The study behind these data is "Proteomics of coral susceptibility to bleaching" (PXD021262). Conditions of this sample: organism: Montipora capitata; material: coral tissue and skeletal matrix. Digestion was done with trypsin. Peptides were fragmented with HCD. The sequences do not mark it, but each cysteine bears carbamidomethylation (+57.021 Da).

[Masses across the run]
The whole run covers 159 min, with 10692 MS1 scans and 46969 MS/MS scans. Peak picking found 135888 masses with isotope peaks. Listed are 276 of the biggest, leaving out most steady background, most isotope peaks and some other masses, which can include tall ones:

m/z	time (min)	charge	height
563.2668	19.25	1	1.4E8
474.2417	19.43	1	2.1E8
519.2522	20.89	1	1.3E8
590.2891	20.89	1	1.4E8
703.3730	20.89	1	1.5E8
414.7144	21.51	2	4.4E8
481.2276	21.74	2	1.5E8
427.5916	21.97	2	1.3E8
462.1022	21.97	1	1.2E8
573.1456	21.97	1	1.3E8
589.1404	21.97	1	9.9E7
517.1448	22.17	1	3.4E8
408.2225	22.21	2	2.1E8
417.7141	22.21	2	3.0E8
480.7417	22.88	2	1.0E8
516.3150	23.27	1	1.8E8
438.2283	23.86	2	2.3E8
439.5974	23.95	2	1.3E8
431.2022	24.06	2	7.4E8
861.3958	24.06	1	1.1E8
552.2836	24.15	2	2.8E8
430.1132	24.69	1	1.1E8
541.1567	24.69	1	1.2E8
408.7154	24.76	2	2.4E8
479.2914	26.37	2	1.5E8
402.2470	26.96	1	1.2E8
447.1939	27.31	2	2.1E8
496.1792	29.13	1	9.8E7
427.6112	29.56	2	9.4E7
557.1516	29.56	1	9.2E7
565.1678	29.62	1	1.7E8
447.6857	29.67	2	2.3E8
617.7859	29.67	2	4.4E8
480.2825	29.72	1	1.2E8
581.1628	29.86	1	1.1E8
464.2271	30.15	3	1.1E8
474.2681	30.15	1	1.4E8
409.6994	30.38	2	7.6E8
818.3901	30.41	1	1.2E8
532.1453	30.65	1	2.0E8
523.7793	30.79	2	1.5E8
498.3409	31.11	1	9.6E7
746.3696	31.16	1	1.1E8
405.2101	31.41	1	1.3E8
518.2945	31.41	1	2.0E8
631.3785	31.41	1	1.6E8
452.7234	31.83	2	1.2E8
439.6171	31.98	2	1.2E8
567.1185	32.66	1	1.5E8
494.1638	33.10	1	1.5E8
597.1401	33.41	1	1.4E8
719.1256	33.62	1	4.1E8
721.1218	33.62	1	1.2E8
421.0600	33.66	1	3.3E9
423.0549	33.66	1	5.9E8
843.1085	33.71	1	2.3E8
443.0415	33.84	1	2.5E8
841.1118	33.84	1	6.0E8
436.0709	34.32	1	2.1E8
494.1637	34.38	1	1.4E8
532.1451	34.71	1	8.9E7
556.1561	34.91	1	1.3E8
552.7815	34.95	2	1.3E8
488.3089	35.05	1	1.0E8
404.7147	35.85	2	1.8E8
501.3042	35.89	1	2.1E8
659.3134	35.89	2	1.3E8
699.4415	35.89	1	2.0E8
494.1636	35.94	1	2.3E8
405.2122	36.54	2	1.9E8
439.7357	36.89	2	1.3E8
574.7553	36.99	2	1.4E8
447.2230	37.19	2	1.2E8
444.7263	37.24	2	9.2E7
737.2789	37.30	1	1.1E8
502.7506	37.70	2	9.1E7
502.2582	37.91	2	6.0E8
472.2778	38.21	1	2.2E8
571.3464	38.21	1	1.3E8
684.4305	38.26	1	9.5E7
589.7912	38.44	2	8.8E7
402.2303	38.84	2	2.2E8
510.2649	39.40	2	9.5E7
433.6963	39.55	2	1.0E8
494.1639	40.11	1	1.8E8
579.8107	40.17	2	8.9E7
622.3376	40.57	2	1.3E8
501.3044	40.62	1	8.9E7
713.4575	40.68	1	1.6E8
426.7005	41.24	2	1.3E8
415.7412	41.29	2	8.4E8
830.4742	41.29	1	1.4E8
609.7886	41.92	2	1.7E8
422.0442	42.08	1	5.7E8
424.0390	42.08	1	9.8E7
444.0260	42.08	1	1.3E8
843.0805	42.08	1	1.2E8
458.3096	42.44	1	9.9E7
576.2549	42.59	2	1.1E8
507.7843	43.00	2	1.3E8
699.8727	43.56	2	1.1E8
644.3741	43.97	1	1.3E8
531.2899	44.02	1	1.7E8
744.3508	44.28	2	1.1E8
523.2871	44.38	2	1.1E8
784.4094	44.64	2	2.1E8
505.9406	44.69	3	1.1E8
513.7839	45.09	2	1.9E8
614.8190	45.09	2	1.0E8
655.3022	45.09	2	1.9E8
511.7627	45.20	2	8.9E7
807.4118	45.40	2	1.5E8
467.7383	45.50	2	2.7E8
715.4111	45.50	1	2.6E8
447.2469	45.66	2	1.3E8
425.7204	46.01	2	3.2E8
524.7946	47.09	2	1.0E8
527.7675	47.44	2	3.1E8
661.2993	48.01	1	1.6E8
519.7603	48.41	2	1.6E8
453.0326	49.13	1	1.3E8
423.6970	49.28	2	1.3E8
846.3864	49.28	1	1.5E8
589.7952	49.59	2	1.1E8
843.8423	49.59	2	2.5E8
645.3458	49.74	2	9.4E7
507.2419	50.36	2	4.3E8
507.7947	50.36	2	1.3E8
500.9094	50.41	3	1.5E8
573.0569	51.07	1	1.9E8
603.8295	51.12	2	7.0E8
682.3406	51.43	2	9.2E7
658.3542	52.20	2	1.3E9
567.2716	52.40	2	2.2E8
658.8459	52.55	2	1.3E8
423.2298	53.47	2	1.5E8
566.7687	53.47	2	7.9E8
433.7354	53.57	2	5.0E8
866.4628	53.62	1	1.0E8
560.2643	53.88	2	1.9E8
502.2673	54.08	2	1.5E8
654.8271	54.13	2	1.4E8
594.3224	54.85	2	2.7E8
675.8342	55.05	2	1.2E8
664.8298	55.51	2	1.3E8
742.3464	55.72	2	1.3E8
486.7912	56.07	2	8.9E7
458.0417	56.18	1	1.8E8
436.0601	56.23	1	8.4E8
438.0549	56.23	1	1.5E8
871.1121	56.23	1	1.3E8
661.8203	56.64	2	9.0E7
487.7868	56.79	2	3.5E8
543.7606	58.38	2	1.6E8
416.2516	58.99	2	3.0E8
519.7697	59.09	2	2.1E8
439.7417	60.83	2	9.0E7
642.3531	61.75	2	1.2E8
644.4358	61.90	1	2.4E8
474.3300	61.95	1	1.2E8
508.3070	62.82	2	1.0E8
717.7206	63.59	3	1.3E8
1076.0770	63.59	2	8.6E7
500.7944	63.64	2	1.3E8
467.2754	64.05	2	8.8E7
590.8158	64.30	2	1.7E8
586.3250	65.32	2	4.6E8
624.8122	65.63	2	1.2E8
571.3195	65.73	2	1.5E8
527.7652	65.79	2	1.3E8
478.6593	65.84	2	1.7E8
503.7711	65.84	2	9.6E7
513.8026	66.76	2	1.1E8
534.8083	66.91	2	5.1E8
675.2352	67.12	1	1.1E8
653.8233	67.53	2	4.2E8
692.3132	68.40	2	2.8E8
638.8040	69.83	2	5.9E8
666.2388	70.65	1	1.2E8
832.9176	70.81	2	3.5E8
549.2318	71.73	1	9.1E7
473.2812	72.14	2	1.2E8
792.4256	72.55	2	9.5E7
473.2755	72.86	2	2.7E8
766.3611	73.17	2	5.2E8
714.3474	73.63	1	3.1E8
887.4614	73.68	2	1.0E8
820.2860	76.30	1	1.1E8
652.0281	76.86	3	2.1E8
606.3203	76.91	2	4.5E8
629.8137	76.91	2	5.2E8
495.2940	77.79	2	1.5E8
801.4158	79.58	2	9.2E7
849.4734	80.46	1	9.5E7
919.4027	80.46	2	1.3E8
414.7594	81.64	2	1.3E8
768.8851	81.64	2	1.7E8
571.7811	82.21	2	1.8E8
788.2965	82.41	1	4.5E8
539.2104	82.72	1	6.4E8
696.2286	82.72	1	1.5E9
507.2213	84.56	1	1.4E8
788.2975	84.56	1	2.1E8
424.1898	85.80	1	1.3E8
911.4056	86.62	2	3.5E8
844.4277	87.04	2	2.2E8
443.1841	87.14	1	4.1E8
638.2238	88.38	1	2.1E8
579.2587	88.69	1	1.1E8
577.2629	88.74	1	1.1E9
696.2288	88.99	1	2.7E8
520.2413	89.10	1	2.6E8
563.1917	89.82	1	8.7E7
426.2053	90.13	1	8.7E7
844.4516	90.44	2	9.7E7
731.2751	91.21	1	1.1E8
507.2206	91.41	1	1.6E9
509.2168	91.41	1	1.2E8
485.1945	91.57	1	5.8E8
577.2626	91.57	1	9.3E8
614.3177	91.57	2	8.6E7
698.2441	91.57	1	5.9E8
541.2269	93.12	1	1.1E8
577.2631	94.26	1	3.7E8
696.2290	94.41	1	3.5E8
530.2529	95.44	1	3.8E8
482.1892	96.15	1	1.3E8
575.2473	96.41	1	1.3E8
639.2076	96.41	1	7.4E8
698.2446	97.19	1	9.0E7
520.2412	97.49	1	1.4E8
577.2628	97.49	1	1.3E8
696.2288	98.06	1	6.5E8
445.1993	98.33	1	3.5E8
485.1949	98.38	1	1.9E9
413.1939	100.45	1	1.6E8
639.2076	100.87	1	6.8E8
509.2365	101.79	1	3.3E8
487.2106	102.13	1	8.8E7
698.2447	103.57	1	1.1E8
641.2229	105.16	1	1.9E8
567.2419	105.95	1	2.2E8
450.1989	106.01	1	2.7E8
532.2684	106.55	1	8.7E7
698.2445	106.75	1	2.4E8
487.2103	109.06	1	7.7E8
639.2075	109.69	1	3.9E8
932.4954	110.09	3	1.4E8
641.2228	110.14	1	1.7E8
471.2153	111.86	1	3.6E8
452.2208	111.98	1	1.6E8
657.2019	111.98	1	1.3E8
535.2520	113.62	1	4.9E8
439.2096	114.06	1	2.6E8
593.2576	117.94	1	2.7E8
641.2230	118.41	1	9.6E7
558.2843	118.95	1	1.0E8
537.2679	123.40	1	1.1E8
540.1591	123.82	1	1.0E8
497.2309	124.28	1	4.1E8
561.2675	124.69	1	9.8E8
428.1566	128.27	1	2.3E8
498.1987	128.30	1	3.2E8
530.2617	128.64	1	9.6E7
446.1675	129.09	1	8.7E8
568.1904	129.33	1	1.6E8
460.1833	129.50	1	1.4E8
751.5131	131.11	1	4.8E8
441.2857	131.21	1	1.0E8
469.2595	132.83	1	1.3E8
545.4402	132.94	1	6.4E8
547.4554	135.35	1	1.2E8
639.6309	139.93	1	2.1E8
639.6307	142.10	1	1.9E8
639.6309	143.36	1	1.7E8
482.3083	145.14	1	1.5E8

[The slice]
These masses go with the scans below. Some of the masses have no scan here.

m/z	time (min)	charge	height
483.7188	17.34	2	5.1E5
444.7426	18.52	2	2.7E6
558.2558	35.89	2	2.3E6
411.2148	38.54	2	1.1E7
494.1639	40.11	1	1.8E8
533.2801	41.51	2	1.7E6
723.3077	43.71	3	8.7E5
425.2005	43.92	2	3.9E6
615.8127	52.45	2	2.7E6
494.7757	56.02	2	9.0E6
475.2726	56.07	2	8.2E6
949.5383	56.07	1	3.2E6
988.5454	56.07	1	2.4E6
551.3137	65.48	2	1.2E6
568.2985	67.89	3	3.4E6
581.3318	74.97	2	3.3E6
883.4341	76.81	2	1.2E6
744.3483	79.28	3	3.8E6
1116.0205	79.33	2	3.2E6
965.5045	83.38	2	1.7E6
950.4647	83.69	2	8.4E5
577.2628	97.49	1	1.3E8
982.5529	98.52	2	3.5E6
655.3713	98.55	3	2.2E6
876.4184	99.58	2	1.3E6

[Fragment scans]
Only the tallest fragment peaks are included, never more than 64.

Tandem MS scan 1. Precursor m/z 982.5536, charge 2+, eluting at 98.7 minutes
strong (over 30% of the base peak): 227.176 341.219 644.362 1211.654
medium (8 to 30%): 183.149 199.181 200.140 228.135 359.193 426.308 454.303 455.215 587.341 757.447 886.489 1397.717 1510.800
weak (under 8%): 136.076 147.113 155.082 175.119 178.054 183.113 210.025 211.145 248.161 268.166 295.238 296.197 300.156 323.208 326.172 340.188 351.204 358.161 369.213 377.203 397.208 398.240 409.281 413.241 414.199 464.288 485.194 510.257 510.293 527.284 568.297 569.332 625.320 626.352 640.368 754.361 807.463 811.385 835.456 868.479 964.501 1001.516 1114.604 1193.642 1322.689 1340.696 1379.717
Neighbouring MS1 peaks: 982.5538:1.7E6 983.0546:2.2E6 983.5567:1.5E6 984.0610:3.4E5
Leading candidate: IINIIGEPIDELGPIETK [99%]
Labelled peaks: 147.113 y1+ | 248.161 y2+ | 377.203 y3+ | 587.341 y5+ | 644.362 y6+ | 757.447 y7+ | 886.489 y8+ | 1001.516 y9+ | 1114.604 y10+ | 1211.654 y11+ | 1340.696 y12+ | 1397.717 y13+ | 1510.800 y14+ | 227.176 b2+ | 341.219 b3+ | 454.303 b4+ | 359.193 y3-H2O+ | 569.332 y5-H2O+ | 626.352 y6-H2O+ | 868.479 y8-H2O+ | 1193.642 y11-H2O+ | 1322.689 y12-H2O+ | 1379.717 y13-H2O+ | 323.208 b3-H2O+ | 199.181 a2+ | 426.308 a4+ | 155.082 internal-GP | 183.149 internal-PI-CO | 200.140 internal-IN-CO | 211.145 internal-PI | 228.135 internal-IN | 268.166 internal-LGP | 300.156 internal-IGE | 326.172 internal-PID | 340.188 internal-EPI | 358.161 internal-IDE | 397.208 internal-IGEP | 398.240 internal-NIIG | 413.241 internal-IIGE | 455.215 internal-EPID | 568.297 internal-PIDEL | 625.320 internal-PIDELG

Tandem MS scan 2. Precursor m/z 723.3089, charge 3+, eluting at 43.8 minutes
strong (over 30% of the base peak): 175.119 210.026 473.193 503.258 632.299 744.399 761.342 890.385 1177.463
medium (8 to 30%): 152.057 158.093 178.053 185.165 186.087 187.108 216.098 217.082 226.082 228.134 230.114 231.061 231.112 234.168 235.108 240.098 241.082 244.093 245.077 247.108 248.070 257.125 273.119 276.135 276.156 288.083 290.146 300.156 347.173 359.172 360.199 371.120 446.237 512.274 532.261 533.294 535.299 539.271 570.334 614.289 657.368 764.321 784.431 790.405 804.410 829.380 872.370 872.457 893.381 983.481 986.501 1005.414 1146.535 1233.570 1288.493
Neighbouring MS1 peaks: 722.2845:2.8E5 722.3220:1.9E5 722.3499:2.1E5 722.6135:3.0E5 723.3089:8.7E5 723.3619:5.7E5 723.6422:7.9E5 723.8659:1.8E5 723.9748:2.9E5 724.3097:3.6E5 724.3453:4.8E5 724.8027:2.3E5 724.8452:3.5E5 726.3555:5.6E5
Leading candidate: no confident match

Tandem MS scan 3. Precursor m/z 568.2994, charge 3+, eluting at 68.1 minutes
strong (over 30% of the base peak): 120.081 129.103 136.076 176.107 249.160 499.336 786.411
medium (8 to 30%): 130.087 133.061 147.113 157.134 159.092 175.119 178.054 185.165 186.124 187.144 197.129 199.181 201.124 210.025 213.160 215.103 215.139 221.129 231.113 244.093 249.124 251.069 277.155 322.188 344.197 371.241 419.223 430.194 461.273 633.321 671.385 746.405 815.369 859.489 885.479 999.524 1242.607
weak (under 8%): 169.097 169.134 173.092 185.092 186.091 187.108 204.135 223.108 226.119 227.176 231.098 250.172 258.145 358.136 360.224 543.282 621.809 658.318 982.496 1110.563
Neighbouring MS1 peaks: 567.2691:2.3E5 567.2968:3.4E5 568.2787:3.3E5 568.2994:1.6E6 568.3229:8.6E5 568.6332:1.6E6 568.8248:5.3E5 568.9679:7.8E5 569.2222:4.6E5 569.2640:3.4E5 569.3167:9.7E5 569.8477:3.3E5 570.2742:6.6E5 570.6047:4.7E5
Leading candidate: FTLVDQNVDGDPVRK [99%]
Labelled peaks: 147.113 y1+ | 499.336 y4+ | 250.172 y4++ | 671.385 y6+ | 786.411 y7+ | 885.479 y8+ | 999.524 y9+ | 1242.607 y11+ | 621.809 y11++ | 249.124 b2+ | 461.273 b4+ | 129.103 y1-H2O+ | 130.087 y1-NH3+ | 982.496 y9-NH3+ | 1110.563 y10-NH3+ | 231.113 b2-H2O+ | 344.197 b3-H2O+ | 221.129 a2+ | 358.136 internal-DQN | 120.081 imm. F

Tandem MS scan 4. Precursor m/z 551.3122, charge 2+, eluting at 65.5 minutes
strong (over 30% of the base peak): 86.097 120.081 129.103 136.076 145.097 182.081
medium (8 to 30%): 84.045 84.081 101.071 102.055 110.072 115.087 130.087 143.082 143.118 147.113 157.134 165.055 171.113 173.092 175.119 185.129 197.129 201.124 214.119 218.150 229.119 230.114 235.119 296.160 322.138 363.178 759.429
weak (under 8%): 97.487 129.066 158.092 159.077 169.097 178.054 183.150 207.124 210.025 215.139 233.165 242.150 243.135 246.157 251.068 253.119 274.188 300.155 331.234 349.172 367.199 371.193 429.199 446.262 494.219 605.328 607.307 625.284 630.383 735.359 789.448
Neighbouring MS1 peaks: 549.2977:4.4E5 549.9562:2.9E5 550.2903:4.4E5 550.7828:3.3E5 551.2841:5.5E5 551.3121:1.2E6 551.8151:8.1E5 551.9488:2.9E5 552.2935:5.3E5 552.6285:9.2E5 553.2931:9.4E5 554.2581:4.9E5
Leading candidate: TAGIEAIDIAK [99%]
Labelled peaks: 147.113 y1+ | 218.150 y2+ | 331.234 y3+ | 446.262 y4+ | 630.383 y6+ | 759.429 y7+ | 173.092 b2+ | 230.114 b3+ | 129.103 y1-H2O+ | 130.087 y1-NH3+ | 201.124 y2-NH3+ | 145.097 a2+ | 242.150 internal-AGI | 300.155 internal-GIE | 371.193 internal-AGIE | 429.199 internal-EAID | 84.045 imm. E-H2O | 84.081 imm. K-NH3 | 86.097 imm. L/I | 102.055 imm. E

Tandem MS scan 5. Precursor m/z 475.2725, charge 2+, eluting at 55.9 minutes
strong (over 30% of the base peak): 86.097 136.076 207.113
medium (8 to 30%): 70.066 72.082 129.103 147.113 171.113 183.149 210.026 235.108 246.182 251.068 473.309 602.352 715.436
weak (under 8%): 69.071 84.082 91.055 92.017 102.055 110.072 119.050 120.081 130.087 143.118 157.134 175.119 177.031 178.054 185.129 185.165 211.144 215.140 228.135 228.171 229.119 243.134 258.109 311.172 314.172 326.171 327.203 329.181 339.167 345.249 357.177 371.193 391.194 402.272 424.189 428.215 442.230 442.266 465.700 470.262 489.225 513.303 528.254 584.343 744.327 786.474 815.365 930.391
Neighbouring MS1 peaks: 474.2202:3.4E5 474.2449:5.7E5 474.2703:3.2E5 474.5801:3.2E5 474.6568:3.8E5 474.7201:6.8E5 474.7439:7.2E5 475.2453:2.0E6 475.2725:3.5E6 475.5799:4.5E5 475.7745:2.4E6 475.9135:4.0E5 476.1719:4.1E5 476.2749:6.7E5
Leading candidate: YAIEAGVVK [99%]
Labelled peaks: 147.113 y1+ | 246.182 y2+ | 345.249 y3+ | 402.272 y4+ | 473.309 y5+ | 602.352 y6+ | 715.436 y7+ | 786.474 y8+ | 235.108 b2+ | 129.103 y1-H2O+ | 130.087 y1-NH3+ | 228.171 y2-H2O+ | 584.343 y6-H2O+ | 207.113 a2+ | 157.134 internal-AI-CO | 185.129 internal-AI | 215.140 internal-IE-CO | 228.135 internal-AGV | 243.134 internal-IE | 258.109 internal-EAG | 314.172 internal-AIE | 327.203 internal-AGVV | 357.177 internal-EAGV | 371.193 internal-IEAG | 72.082 imm. V | 84.082 imm. K-NH3 | 86.097 imm. L/I | 102.055 imm. E | 136.076 imm. Y

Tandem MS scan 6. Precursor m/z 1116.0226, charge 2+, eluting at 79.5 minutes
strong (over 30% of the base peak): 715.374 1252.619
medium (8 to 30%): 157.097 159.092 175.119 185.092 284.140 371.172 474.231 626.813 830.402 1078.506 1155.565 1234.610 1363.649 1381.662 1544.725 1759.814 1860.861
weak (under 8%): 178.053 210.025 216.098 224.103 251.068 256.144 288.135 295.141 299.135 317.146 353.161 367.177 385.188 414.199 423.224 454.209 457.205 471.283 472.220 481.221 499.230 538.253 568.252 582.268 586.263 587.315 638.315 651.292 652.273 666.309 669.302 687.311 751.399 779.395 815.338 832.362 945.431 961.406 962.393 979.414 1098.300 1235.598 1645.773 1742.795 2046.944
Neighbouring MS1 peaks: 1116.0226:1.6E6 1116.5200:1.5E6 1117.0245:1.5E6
Leading candidate: unidentified

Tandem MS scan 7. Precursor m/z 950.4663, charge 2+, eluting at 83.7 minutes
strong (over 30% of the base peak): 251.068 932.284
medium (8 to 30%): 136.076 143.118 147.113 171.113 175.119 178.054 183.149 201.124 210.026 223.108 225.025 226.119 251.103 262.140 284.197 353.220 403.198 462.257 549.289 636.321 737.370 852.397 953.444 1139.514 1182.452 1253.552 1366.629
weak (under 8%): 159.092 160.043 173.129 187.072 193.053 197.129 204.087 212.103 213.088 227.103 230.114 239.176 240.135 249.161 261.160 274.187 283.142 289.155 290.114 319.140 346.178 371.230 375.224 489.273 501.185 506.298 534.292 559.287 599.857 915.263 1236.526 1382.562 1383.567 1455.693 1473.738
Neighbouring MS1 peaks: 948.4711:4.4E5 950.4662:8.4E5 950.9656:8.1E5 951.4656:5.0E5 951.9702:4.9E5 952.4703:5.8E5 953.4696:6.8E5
Leading candidate: GLLSYLNGETDTSSSIDK [99%]
Labelled peaks: 147.113 y1+ | 262.140 y2+ | 375.224 y3+ | 462.257 y4+ | 549.289 y5+ | 636.321 y6+ | 737.370 y7+ | 852.397 y8+ | 953.444 y9+ | 1139.514 y11+ | 1253.552 y12+ | 1366.629 y13+ | 171.113 b2+ | 284.197 b3+ | 371.230 b4+ | 534.292 b5+ | 1236.526 y12-NH3+ | 353.220 b4-H2O+ | 143.118 a2+ | 506.298 a5+ | 136.076 imm. Y

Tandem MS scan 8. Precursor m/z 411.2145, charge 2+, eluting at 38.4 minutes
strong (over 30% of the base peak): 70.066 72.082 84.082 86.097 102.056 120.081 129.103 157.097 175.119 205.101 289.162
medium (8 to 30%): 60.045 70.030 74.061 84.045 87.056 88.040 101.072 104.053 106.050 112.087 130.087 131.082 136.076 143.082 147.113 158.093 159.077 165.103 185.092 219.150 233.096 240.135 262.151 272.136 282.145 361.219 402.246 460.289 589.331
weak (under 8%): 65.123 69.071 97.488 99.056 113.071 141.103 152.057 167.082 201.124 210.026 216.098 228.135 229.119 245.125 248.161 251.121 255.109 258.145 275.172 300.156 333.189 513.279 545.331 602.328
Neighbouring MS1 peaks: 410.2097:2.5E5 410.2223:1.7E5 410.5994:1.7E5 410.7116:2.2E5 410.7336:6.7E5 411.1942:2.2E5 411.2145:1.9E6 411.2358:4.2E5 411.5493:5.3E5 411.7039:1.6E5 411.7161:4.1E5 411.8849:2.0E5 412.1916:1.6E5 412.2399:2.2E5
Leading candidate: TMEVVSR [98%]
Labelled peaks: 175.119 y1+ | 262.151 y2+ | 361.219 y3+ | 460.289 y4+ | 589.331 y5+ | 233.096 b2+ | 158.093 y1-NH3+ | 245.125 y2-NH3+ | 74.061 a1+ | 205.101 a2+ | 60.045 imm. S | 72.082 imm. V | 84.045 imm. E-H2O | 102.056 imm. E | 104.053 imm. M | 112.087 imm. R-NH3

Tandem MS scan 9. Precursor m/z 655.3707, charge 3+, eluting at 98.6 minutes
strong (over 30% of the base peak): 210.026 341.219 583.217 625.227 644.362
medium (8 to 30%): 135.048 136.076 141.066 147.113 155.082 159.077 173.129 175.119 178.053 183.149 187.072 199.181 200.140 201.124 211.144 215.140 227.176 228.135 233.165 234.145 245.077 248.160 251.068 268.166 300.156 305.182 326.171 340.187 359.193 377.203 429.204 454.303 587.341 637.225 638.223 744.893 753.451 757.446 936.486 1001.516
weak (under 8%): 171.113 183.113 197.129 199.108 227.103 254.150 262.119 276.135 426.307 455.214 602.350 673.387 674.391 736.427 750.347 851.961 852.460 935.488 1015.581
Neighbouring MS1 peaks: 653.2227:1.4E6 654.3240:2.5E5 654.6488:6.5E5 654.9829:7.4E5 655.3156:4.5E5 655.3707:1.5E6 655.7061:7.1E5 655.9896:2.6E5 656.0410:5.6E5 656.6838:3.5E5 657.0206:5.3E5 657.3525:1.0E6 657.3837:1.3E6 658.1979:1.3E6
The same neutral mass as scan 1, at another charge and at about the same time. Shared peaks include that scan's b4+, y1+, y2+, y3+, y5+, y6+, y7+ and y9+.
Leading candidate: IINIIGEPIDELGPIETK [99%]
Labelled peaks: 147.113 y1+ | 248.160 y2+ | 377.203 y3+ | 587.341 y5+ | 644.362 y6+ | 757.446 y7+ | 1001.516 y9+ | 227.176 b2+ | 341.219 b3+ | 454.303 b4+ | 753.451 b7+ | 359.193 y3-H2O+ | 736.427 b7-NH3+ | 199.181 a2+ | 426.307 a4+ | 268.166 internal-LGP | 300.156 internal-IGE | 326.171 internal-PID | 340.187 internal-EPI | 455.214 internal-EPID

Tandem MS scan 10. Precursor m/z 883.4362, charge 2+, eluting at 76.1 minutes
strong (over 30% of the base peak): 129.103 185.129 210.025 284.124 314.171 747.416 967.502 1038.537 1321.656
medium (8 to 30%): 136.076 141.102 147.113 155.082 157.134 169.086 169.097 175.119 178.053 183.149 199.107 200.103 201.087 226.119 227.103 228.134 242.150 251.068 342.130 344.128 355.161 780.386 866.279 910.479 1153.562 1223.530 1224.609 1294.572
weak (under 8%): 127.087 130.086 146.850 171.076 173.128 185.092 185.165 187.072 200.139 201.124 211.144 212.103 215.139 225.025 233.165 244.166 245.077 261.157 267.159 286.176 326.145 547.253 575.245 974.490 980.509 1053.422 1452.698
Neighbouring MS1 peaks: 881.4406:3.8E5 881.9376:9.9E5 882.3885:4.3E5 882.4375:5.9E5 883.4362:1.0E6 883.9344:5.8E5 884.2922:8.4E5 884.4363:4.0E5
Leading candidate: LAEMPADAGYPAYLGAR [99%]
Labelled peaks: 175.119 y1+ | 747.416 y7+ | 910.479 y8+ | 967.502 y9+ | 1038.537 y10+ | 1153.562 y11+ | 1224.609 y12+ | 1321.656 y13+ | 1452.698 y14+ | 185.129 b2+ | 314.171 b3+ | 157.134 a2+ | 286.176 a3+ | 141.102 internal-PA-CO | 169.097 internal-PA | 187.072 internal-AD | 201.087 internal-AE | 242.150 internal-LGA | 284.124 internal-PAD | 355.161 internal-PADA | 575.245 internal-PADAGY | 136.076 imm. Y

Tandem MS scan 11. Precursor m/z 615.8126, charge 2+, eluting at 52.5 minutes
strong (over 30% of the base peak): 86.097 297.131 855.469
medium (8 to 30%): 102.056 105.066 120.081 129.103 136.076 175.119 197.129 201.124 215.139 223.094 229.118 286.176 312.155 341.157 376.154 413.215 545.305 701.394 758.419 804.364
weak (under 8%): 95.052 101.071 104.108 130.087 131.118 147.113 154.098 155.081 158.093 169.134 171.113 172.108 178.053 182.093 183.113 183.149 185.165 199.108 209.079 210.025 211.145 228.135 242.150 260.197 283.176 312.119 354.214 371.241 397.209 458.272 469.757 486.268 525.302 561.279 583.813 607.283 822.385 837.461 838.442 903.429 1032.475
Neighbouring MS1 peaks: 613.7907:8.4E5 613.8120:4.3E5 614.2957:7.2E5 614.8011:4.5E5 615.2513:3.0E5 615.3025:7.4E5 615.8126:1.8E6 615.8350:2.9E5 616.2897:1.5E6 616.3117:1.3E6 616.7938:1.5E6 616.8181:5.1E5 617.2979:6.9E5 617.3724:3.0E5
Leading candidate: DLM(ox)PGGVSSPVR [99%]
Labelled peaks: 175.119 y1+ | 371.241 y3+ | 458.272 y4+ | 545.305 y5+ | 701.394 y7+ | 758.419 y8+ | 855.469 y9+ | 229.118 b2+ | 376.154 b3+ | 158.093 y1-NH3+ | 354.214 y3-NH3+ | 837.461 y9-H2O+ | 838.442 y9-NH3+ | 312.155 b3-CH4SO+ | 201.124 a2+ | 583.813 parent-CH4SO++ | 155.081 internal-PG | 169.134 internal-PV-CO | 197.129 internal-PV | 86.097 imm. L/I

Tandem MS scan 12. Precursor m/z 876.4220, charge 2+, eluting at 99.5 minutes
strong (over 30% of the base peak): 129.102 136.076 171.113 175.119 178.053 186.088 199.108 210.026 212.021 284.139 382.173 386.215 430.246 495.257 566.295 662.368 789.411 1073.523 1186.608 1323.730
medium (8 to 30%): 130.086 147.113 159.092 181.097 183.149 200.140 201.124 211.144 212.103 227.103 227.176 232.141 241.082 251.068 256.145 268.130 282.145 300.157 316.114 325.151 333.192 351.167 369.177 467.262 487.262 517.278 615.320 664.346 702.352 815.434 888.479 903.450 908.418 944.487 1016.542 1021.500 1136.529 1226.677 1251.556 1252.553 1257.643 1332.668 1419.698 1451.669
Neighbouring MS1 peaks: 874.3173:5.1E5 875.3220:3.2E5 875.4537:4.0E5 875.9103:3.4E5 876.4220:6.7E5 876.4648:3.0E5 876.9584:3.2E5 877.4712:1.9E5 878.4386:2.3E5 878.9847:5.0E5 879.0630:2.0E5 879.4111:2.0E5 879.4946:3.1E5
Leading candidate: GQFSTDDLVEEVEKR [90%]
Labelled peaks: 175.119 y1+ | 789.411 y6+ | 888.479 y7+ | 1332.668 y11+ | 1419.698 y12+ | 186.088 b2+

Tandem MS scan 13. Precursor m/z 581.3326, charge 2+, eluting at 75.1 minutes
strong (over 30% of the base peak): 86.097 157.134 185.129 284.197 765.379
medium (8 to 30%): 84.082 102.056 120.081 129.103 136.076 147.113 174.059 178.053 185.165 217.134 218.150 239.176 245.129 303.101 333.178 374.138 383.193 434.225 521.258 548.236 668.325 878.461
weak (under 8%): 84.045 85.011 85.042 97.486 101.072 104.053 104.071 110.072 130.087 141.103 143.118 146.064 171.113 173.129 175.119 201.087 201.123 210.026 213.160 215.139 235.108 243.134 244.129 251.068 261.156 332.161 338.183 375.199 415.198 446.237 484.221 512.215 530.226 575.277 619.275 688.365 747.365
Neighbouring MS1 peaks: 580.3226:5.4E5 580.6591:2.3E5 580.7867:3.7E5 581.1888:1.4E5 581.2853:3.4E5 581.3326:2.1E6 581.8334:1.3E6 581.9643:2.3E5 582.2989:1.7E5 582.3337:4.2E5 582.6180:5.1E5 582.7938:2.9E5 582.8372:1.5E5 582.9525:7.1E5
Leading candidate: IAVLPFSTDAK [40%]; else IALVPFSTDAK [35%]; else another sequence or form [25%]
These differ by one swap of neighbours.
Labelled peaks, assuming the first: 147.113 y1+ | 218.150 y2+ | 333.178 y3+ | 434.225 y4+ | 521.258 y5+ | 668.325 y6+ | 765.379 y7+ | 383.193 y7++ | 878.461 y8+ | 185.129 b2+ | 284.197 b3+ | 129.103 y1-H2O+ | 130.087 y1-NH3+ | 201.123 y2-NH3+ | 747.365 y7-H2O+ | 157.134 a2+ | 143.118 internal-AV-CO | 171.113 internal-AV | 185.165 internal-VL-CO | 213.160 internal-VL | 217.134 internal-PF-CO | 235.108 internal-FS | 245.129 internal-PF | 332.161 internal-PFS | 548.236 internal-PFSTD | 619.275 internal-PFSTDA | 84.082 imm. K-NH3 | 86.097 imm. L/I | 120.081 imm. F

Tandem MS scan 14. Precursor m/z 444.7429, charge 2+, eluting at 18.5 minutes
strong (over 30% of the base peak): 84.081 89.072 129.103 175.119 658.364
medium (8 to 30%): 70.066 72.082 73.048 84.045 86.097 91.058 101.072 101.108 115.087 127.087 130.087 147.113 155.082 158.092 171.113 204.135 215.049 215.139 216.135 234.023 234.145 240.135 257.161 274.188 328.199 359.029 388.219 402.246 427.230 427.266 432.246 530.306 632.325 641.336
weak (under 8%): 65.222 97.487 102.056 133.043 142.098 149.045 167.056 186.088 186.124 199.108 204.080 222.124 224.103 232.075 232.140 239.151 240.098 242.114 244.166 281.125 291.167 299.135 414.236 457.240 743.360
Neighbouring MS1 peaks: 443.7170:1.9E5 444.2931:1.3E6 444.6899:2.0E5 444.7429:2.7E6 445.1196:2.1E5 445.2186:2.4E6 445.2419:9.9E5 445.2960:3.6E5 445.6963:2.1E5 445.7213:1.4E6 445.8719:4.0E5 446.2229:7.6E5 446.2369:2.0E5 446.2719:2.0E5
Leading candidate: KQAEPTSK [99%]
Labelled peaks: 147.113 y1+ | 234.145 y2+ | 432.246 y4+ | 632.325 y6+ | 257.161 b2+ | 328.199 b3+ | 457.240 b4+ | 129.103 y1-H2O+ | 130.087 y1-NH3+ | 216.135 y2-H2O+ | 414.236 y4-H2O+ | 743.360 y7-NH3+ | 239.151 b2-H2O+ | 240.135 b2-NH3+ | 101.108 a1+ | 70.066 imm. P | 84.045 imm. E-H2O | 84.081 imm. K-NH3 | 101.072 imm. Q | 102.056 imm. E

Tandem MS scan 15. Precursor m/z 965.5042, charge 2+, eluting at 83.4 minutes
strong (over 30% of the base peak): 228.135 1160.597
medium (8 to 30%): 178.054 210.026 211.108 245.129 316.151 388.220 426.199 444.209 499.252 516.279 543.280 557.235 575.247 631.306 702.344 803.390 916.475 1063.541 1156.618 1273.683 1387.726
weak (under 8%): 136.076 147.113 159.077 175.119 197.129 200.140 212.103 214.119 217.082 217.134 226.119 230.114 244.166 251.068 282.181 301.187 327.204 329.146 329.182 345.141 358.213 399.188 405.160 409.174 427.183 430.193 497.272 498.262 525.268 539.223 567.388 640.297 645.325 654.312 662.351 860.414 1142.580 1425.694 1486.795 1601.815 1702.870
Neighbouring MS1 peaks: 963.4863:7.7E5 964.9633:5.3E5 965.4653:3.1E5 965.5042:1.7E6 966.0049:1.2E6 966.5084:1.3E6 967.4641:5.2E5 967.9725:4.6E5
Leading candidate: VQTDVNLPFITADQSGPK [99%]
Labelled peaks: 147.113 y1+ | 244.166 y2+ | 301.187 y3+ | 388.220 y4+ | 516.279 y5+ | 631.306 y6+ | 702.344 y7+ | 803.390 y8+ | 916.475 y9+ | 1063.541 y10+ | 1160.597 y11+ | 1273.683 y12+ | 1387.726 y13+ | 1486.795 y14+ | 1601.815 y15+ | 1702.870 y16+ | 228.135 b2+ | 329.182 b3+ | 444.209 b4+ | 543.280 b5+ | 499.252 y5-NH3+ | 1142.580 y11-H2O+ | 211.108 b2-NH3+ | 426.199 b4-H2O+ | 427.183 b4-NH3+ | 525.268 b5-H2O+ | 640.297 b6-NH3+ | 200.140 a2+ | 212.103 internal-QT-H2O | 214.119 internal-VN | 217.082 internal-TD | 217.134 internal-PF-CO | 230.114 internal-QT | 245.129 internal-PF | 316.151 internal-TDV | 327.204 internal-VNL | 329.146 internal-DVN | 345.141 internal-QTD | 358.213 internal-LPF | 430.193 internal-TDVN | 645.325 internal-PFITAD

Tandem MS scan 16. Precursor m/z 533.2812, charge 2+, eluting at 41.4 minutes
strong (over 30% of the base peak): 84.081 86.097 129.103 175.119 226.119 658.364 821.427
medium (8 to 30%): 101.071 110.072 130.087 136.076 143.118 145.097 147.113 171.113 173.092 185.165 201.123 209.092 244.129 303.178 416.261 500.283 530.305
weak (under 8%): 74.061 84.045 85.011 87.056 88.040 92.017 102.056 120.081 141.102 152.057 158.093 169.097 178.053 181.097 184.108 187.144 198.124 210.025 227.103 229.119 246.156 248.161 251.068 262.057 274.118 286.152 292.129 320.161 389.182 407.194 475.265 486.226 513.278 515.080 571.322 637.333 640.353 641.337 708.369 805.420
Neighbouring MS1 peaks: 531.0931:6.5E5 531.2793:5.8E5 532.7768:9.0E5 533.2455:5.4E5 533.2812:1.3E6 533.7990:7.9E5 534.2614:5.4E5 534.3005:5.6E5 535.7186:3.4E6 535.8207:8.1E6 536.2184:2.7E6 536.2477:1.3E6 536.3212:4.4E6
Leading candidate: DKYQNIGAR via the M+1 peak [99%]
Labelled peaks: 175.119 y1+ | 246.156 y2+ | 303.178 y3+ | 416.261 y4+ | 530.305 y5+ | 658.364 y6+ | 821.427 y7+ | 475.265 y8++ | 244.129 b2+ | 407.194 b3+ | 158.093 y1-NH3+ | 286.152 y3-NH3+ | 513.278 y5-NH3+ | 641.337 y6-NH3+ | 226.119 b2-H2O+ | 227.103 b2-NH3+ | 389.182 b3-H2O+ | 88.040 a1+ | 143.118 internal-IG-CO | 171.113 internal-IG | 292.129 internal-YQ | 84.045 imm. Q-NH3 | 84.081 imm. K-NH3 | 86.097 imm. L/I | 87.056 imm. N | 101.071 imm. Q | 136.076 imm. Y

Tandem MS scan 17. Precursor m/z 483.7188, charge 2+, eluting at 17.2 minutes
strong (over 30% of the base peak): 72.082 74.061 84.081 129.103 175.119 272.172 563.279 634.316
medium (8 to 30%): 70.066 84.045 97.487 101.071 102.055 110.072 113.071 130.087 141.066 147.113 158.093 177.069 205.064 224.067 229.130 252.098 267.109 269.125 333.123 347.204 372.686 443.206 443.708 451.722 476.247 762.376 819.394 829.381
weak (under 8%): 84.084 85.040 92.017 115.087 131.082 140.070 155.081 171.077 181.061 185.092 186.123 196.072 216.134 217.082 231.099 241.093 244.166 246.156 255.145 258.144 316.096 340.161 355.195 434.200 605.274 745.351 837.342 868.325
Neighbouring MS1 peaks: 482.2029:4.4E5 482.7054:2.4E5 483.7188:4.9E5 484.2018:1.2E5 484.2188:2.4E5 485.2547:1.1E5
Leading candidate: M(ox)GQASETAR [99%]
Labelled peaks: 175.119 y1+ | 246.156 y2+ | 347.204 y3+ | 476.247 y4+ | 563.279 y5+ | 634.316 y6+ | 762.376 y7+ | 819.394 y8+ | 205.064 b2+ | 333.123 b3+ | 158.093 y1-NH3+ | 229.130 y2-NH3+ | 745.351 y7-NH3+ | 372.686 y7-H2O++ | 141.066 b2-CH4SO+ | 269.125 b3-CH4SO+ | 316.096 b3-NH3+ | 340.161 b4-CH4SO+ | 177.069 a2+ | 451.722 parent-CH4SO++ | 74.061 imm. T | 84.045 imm. E-H2O | 101.071 imm. Q | 102.055 imm. E

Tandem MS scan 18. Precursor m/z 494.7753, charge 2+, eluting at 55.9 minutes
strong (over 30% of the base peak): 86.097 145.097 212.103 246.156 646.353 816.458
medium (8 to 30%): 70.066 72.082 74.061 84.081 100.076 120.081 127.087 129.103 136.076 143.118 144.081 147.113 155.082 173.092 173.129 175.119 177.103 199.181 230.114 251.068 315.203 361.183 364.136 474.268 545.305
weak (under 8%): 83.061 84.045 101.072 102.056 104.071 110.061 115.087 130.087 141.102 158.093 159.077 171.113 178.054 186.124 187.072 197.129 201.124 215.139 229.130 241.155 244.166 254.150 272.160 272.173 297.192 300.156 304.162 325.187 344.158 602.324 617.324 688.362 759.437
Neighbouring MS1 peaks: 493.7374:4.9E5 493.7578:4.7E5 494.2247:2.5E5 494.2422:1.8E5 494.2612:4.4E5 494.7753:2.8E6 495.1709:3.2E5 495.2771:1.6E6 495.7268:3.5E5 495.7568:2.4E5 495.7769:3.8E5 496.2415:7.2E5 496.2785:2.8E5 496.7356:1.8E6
Leading candidate: ATGLTALDAR [99%]
Labelled peaks: 175.119 y1+ | 246.156 y2+ | 361.183 y3+ | 474.268 y4+ | 545.305 y5+ | 646.353 y6+ | 759.437 y7+ | 816.458 y8+ | 173.092 b2+ | 230.114 b3+ | 158.093 y1-NH3+ | 229.130 y2-NH3+ | 344.158 y3-NH3+ | 155.082 b2-H2O+ | 212.103 b3-H2O+ | 325.187 b4-H2O+ | 145.097 a2+ | 143.118 internal-GL-CO | 159.077 internal-TG | 171.113 internal-GL | 187.072 internal-DA | 197.129 internal-LT-H2O | 215.139 internal-LT | 254.150 internal-TGL-H2O | 272.160 internal-TGL | 300.156 internal-ALD | 74.061 imm. T | 86.097 imm. L/I

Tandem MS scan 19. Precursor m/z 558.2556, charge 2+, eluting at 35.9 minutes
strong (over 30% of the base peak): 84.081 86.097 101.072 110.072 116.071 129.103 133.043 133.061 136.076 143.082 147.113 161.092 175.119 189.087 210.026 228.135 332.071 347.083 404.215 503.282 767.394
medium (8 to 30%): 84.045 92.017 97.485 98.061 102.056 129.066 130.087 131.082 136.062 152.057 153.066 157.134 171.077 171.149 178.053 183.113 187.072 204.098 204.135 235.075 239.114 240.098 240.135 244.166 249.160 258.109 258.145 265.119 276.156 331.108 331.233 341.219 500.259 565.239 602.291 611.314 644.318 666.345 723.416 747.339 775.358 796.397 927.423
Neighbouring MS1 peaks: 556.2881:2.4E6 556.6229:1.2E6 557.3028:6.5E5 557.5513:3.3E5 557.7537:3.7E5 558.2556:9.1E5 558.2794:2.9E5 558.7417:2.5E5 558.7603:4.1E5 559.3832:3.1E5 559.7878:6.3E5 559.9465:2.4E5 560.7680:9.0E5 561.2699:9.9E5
Leading candidate: STCTYVGAEK [99%]
Labelled peaks: 147.113 y1+ | 276.156 y2+ | 404.215 y4+ | 503.282 y5+ | 666.345 y6+ | 767.394 y7+ | 927.423 y8+ | 189.087 b2+ | 129.103 y1-H2O+ | 130.087 y1-NH3+ | 258.145 y2-H2O+ | 171.077 b2-H2O+ | 331.108 b3-H2O+ | 161.092 a2+ | 228.135 internal-VGA | 240.098 internal-GAE-H2O | 258.109 internal-GAE | 84.045 imm. E-H2O | 84.081 imm. K-NH3 | 102.056 imm. E | 133.043 imm. C(cam) | 136.076 imm. Y

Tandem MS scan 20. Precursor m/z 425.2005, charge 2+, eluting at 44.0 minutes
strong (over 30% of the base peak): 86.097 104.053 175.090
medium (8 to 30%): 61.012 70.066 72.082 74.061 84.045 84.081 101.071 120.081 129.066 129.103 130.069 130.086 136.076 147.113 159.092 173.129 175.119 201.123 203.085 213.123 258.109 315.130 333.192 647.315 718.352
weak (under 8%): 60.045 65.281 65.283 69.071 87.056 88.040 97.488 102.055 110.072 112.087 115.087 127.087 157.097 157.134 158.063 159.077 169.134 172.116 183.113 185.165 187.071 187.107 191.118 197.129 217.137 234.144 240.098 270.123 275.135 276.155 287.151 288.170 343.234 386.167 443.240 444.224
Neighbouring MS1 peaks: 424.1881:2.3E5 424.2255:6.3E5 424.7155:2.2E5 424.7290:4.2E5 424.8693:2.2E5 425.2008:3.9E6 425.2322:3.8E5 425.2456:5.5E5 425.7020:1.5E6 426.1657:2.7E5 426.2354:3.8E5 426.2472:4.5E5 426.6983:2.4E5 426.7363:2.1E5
Leading candidate: MAADQWK [60%]; else another sequence or form [40%]
Labelled peaks: 147.113 y1+ | 333.192 y2+ | 647.315 y5+ | 718.352 y6+ | 203.085 b2+ | 129.103 y1-H2O+ | 130.086 y1-NH3+ | 443.240 y3-H2O+ | 444.224 y3-NH3+ | 175.090 a2+ | 258.109 internal-AAD | 315.130 internal-ADQ | 386.167 internal-AADQ | 84.045 imm. Q-NH3 | 84.081 imm. K-NH3 | 88.040 imm. D | 101.071 imm. Q | 104.053 imm. M | 159.092 imm. W

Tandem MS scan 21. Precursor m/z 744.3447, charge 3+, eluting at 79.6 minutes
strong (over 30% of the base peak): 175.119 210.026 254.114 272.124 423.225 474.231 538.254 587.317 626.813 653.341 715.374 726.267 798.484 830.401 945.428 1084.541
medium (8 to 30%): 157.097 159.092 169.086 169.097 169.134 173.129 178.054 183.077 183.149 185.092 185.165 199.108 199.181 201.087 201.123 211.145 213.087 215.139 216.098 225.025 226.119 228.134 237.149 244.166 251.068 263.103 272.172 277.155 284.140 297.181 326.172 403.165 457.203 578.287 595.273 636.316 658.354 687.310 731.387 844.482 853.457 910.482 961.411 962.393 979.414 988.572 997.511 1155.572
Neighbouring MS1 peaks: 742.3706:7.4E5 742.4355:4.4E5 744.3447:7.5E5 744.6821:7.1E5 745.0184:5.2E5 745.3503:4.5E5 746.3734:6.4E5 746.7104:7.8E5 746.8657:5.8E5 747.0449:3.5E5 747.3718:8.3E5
Leading candidate: none found

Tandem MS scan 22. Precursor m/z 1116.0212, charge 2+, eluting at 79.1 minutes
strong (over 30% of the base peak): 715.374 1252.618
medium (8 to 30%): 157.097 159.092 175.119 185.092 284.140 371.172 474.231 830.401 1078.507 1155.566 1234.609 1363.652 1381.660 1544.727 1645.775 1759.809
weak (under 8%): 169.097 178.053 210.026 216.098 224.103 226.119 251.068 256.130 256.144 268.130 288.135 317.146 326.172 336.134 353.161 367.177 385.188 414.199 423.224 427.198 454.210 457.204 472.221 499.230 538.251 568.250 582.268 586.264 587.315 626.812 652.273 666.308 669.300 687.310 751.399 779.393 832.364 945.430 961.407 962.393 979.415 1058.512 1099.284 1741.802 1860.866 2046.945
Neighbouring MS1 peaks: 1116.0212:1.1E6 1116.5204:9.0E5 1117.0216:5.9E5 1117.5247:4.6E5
Leading candidate: no reliable match

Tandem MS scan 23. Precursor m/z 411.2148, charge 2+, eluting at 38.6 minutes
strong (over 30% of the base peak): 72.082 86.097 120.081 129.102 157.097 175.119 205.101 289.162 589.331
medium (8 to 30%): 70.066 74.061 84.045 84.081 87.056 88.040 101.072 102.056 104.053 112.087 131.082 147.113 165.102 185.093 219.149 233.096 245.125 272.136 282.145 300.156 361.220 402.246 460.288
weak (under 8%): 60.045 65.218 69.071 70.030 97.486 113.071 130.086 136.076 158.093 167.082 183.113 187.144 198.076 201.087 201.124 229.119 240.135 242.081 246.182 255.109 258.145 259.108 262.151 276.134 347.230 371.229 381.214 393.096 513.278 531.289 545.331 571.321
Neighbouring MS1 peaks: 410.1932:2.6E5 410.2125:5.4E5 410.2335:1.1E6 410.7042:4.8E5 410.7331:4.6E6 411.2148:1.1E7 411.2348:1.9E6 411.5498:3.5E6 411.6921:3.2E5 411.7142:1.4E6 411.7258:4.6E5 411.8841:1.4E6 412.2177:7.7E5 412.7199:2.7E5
Same precursor as scan 8 and at about the same time. Recurring here: scan 8's b2+, y1+, y2+, y3+, y4+ and y5+.
Leading candidate: TMEVVSR [99%]
Labelled peaks: 175.119 y1+ | 262.151 y2+ | 361.220 y3+ | 460.288 y4+ | 589.331 y5+ | 233.096 b2+ | 158.093 y1-NH3+ | 245.125 y2-NH3+ | 571.321 y5-H2O+ | 74.061 a1+ | 205.101 a2+ | 60.045 imm. S | 72.082 imm. V | 84.045 imm. E-H2O | 102.056 imm. E | 104.053 imm. M | 112.087 imm. R-NH3

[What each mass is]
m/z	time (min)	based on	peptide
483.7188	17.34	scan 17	M(ox)GQASETAR
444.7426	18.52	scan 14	KQAEPTSK
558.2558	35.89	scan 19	STCTYVGAEK
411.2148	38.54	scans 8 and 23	TMEVVSR
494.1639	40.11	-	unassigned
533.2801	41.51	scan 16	DKYQNIGAR via the M+1 peak
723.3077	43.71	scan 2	unassigned
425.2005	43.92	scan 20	MAADQWK (uncertain)
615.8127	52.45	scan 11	DLM(ox)PGGVSSPVR
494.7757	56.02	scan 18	ATGLTALDAR
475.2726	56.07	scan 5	YAIEAGVVK
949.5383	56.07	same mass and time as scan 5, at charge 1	YAIEAGVVK
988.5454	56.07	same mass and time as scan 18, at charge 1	ATGLTALDAR
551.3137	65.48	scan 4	TAGIEAIDIAK
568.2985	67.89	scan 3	FTLVDQNVDGDPVRK
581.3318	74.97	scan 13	IAVLPFSTDAK (only a guess)
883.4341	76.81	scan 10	LAEMPADAGYPAYLGAR
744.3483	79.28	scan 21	unassigned
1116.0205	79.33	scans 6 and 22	unassigned
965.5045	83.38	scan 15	VQTDVNLPFITADQSGPK
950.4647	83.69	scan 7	GLLSYLNGETDTSSSIDK
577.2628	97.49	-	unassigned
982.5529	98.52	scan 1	IINIIGEPIDELGPIETK
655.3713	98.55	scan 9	IINIIGEPIDELGPIETK
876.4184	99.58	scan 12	GQFSTDDLVEEVEKR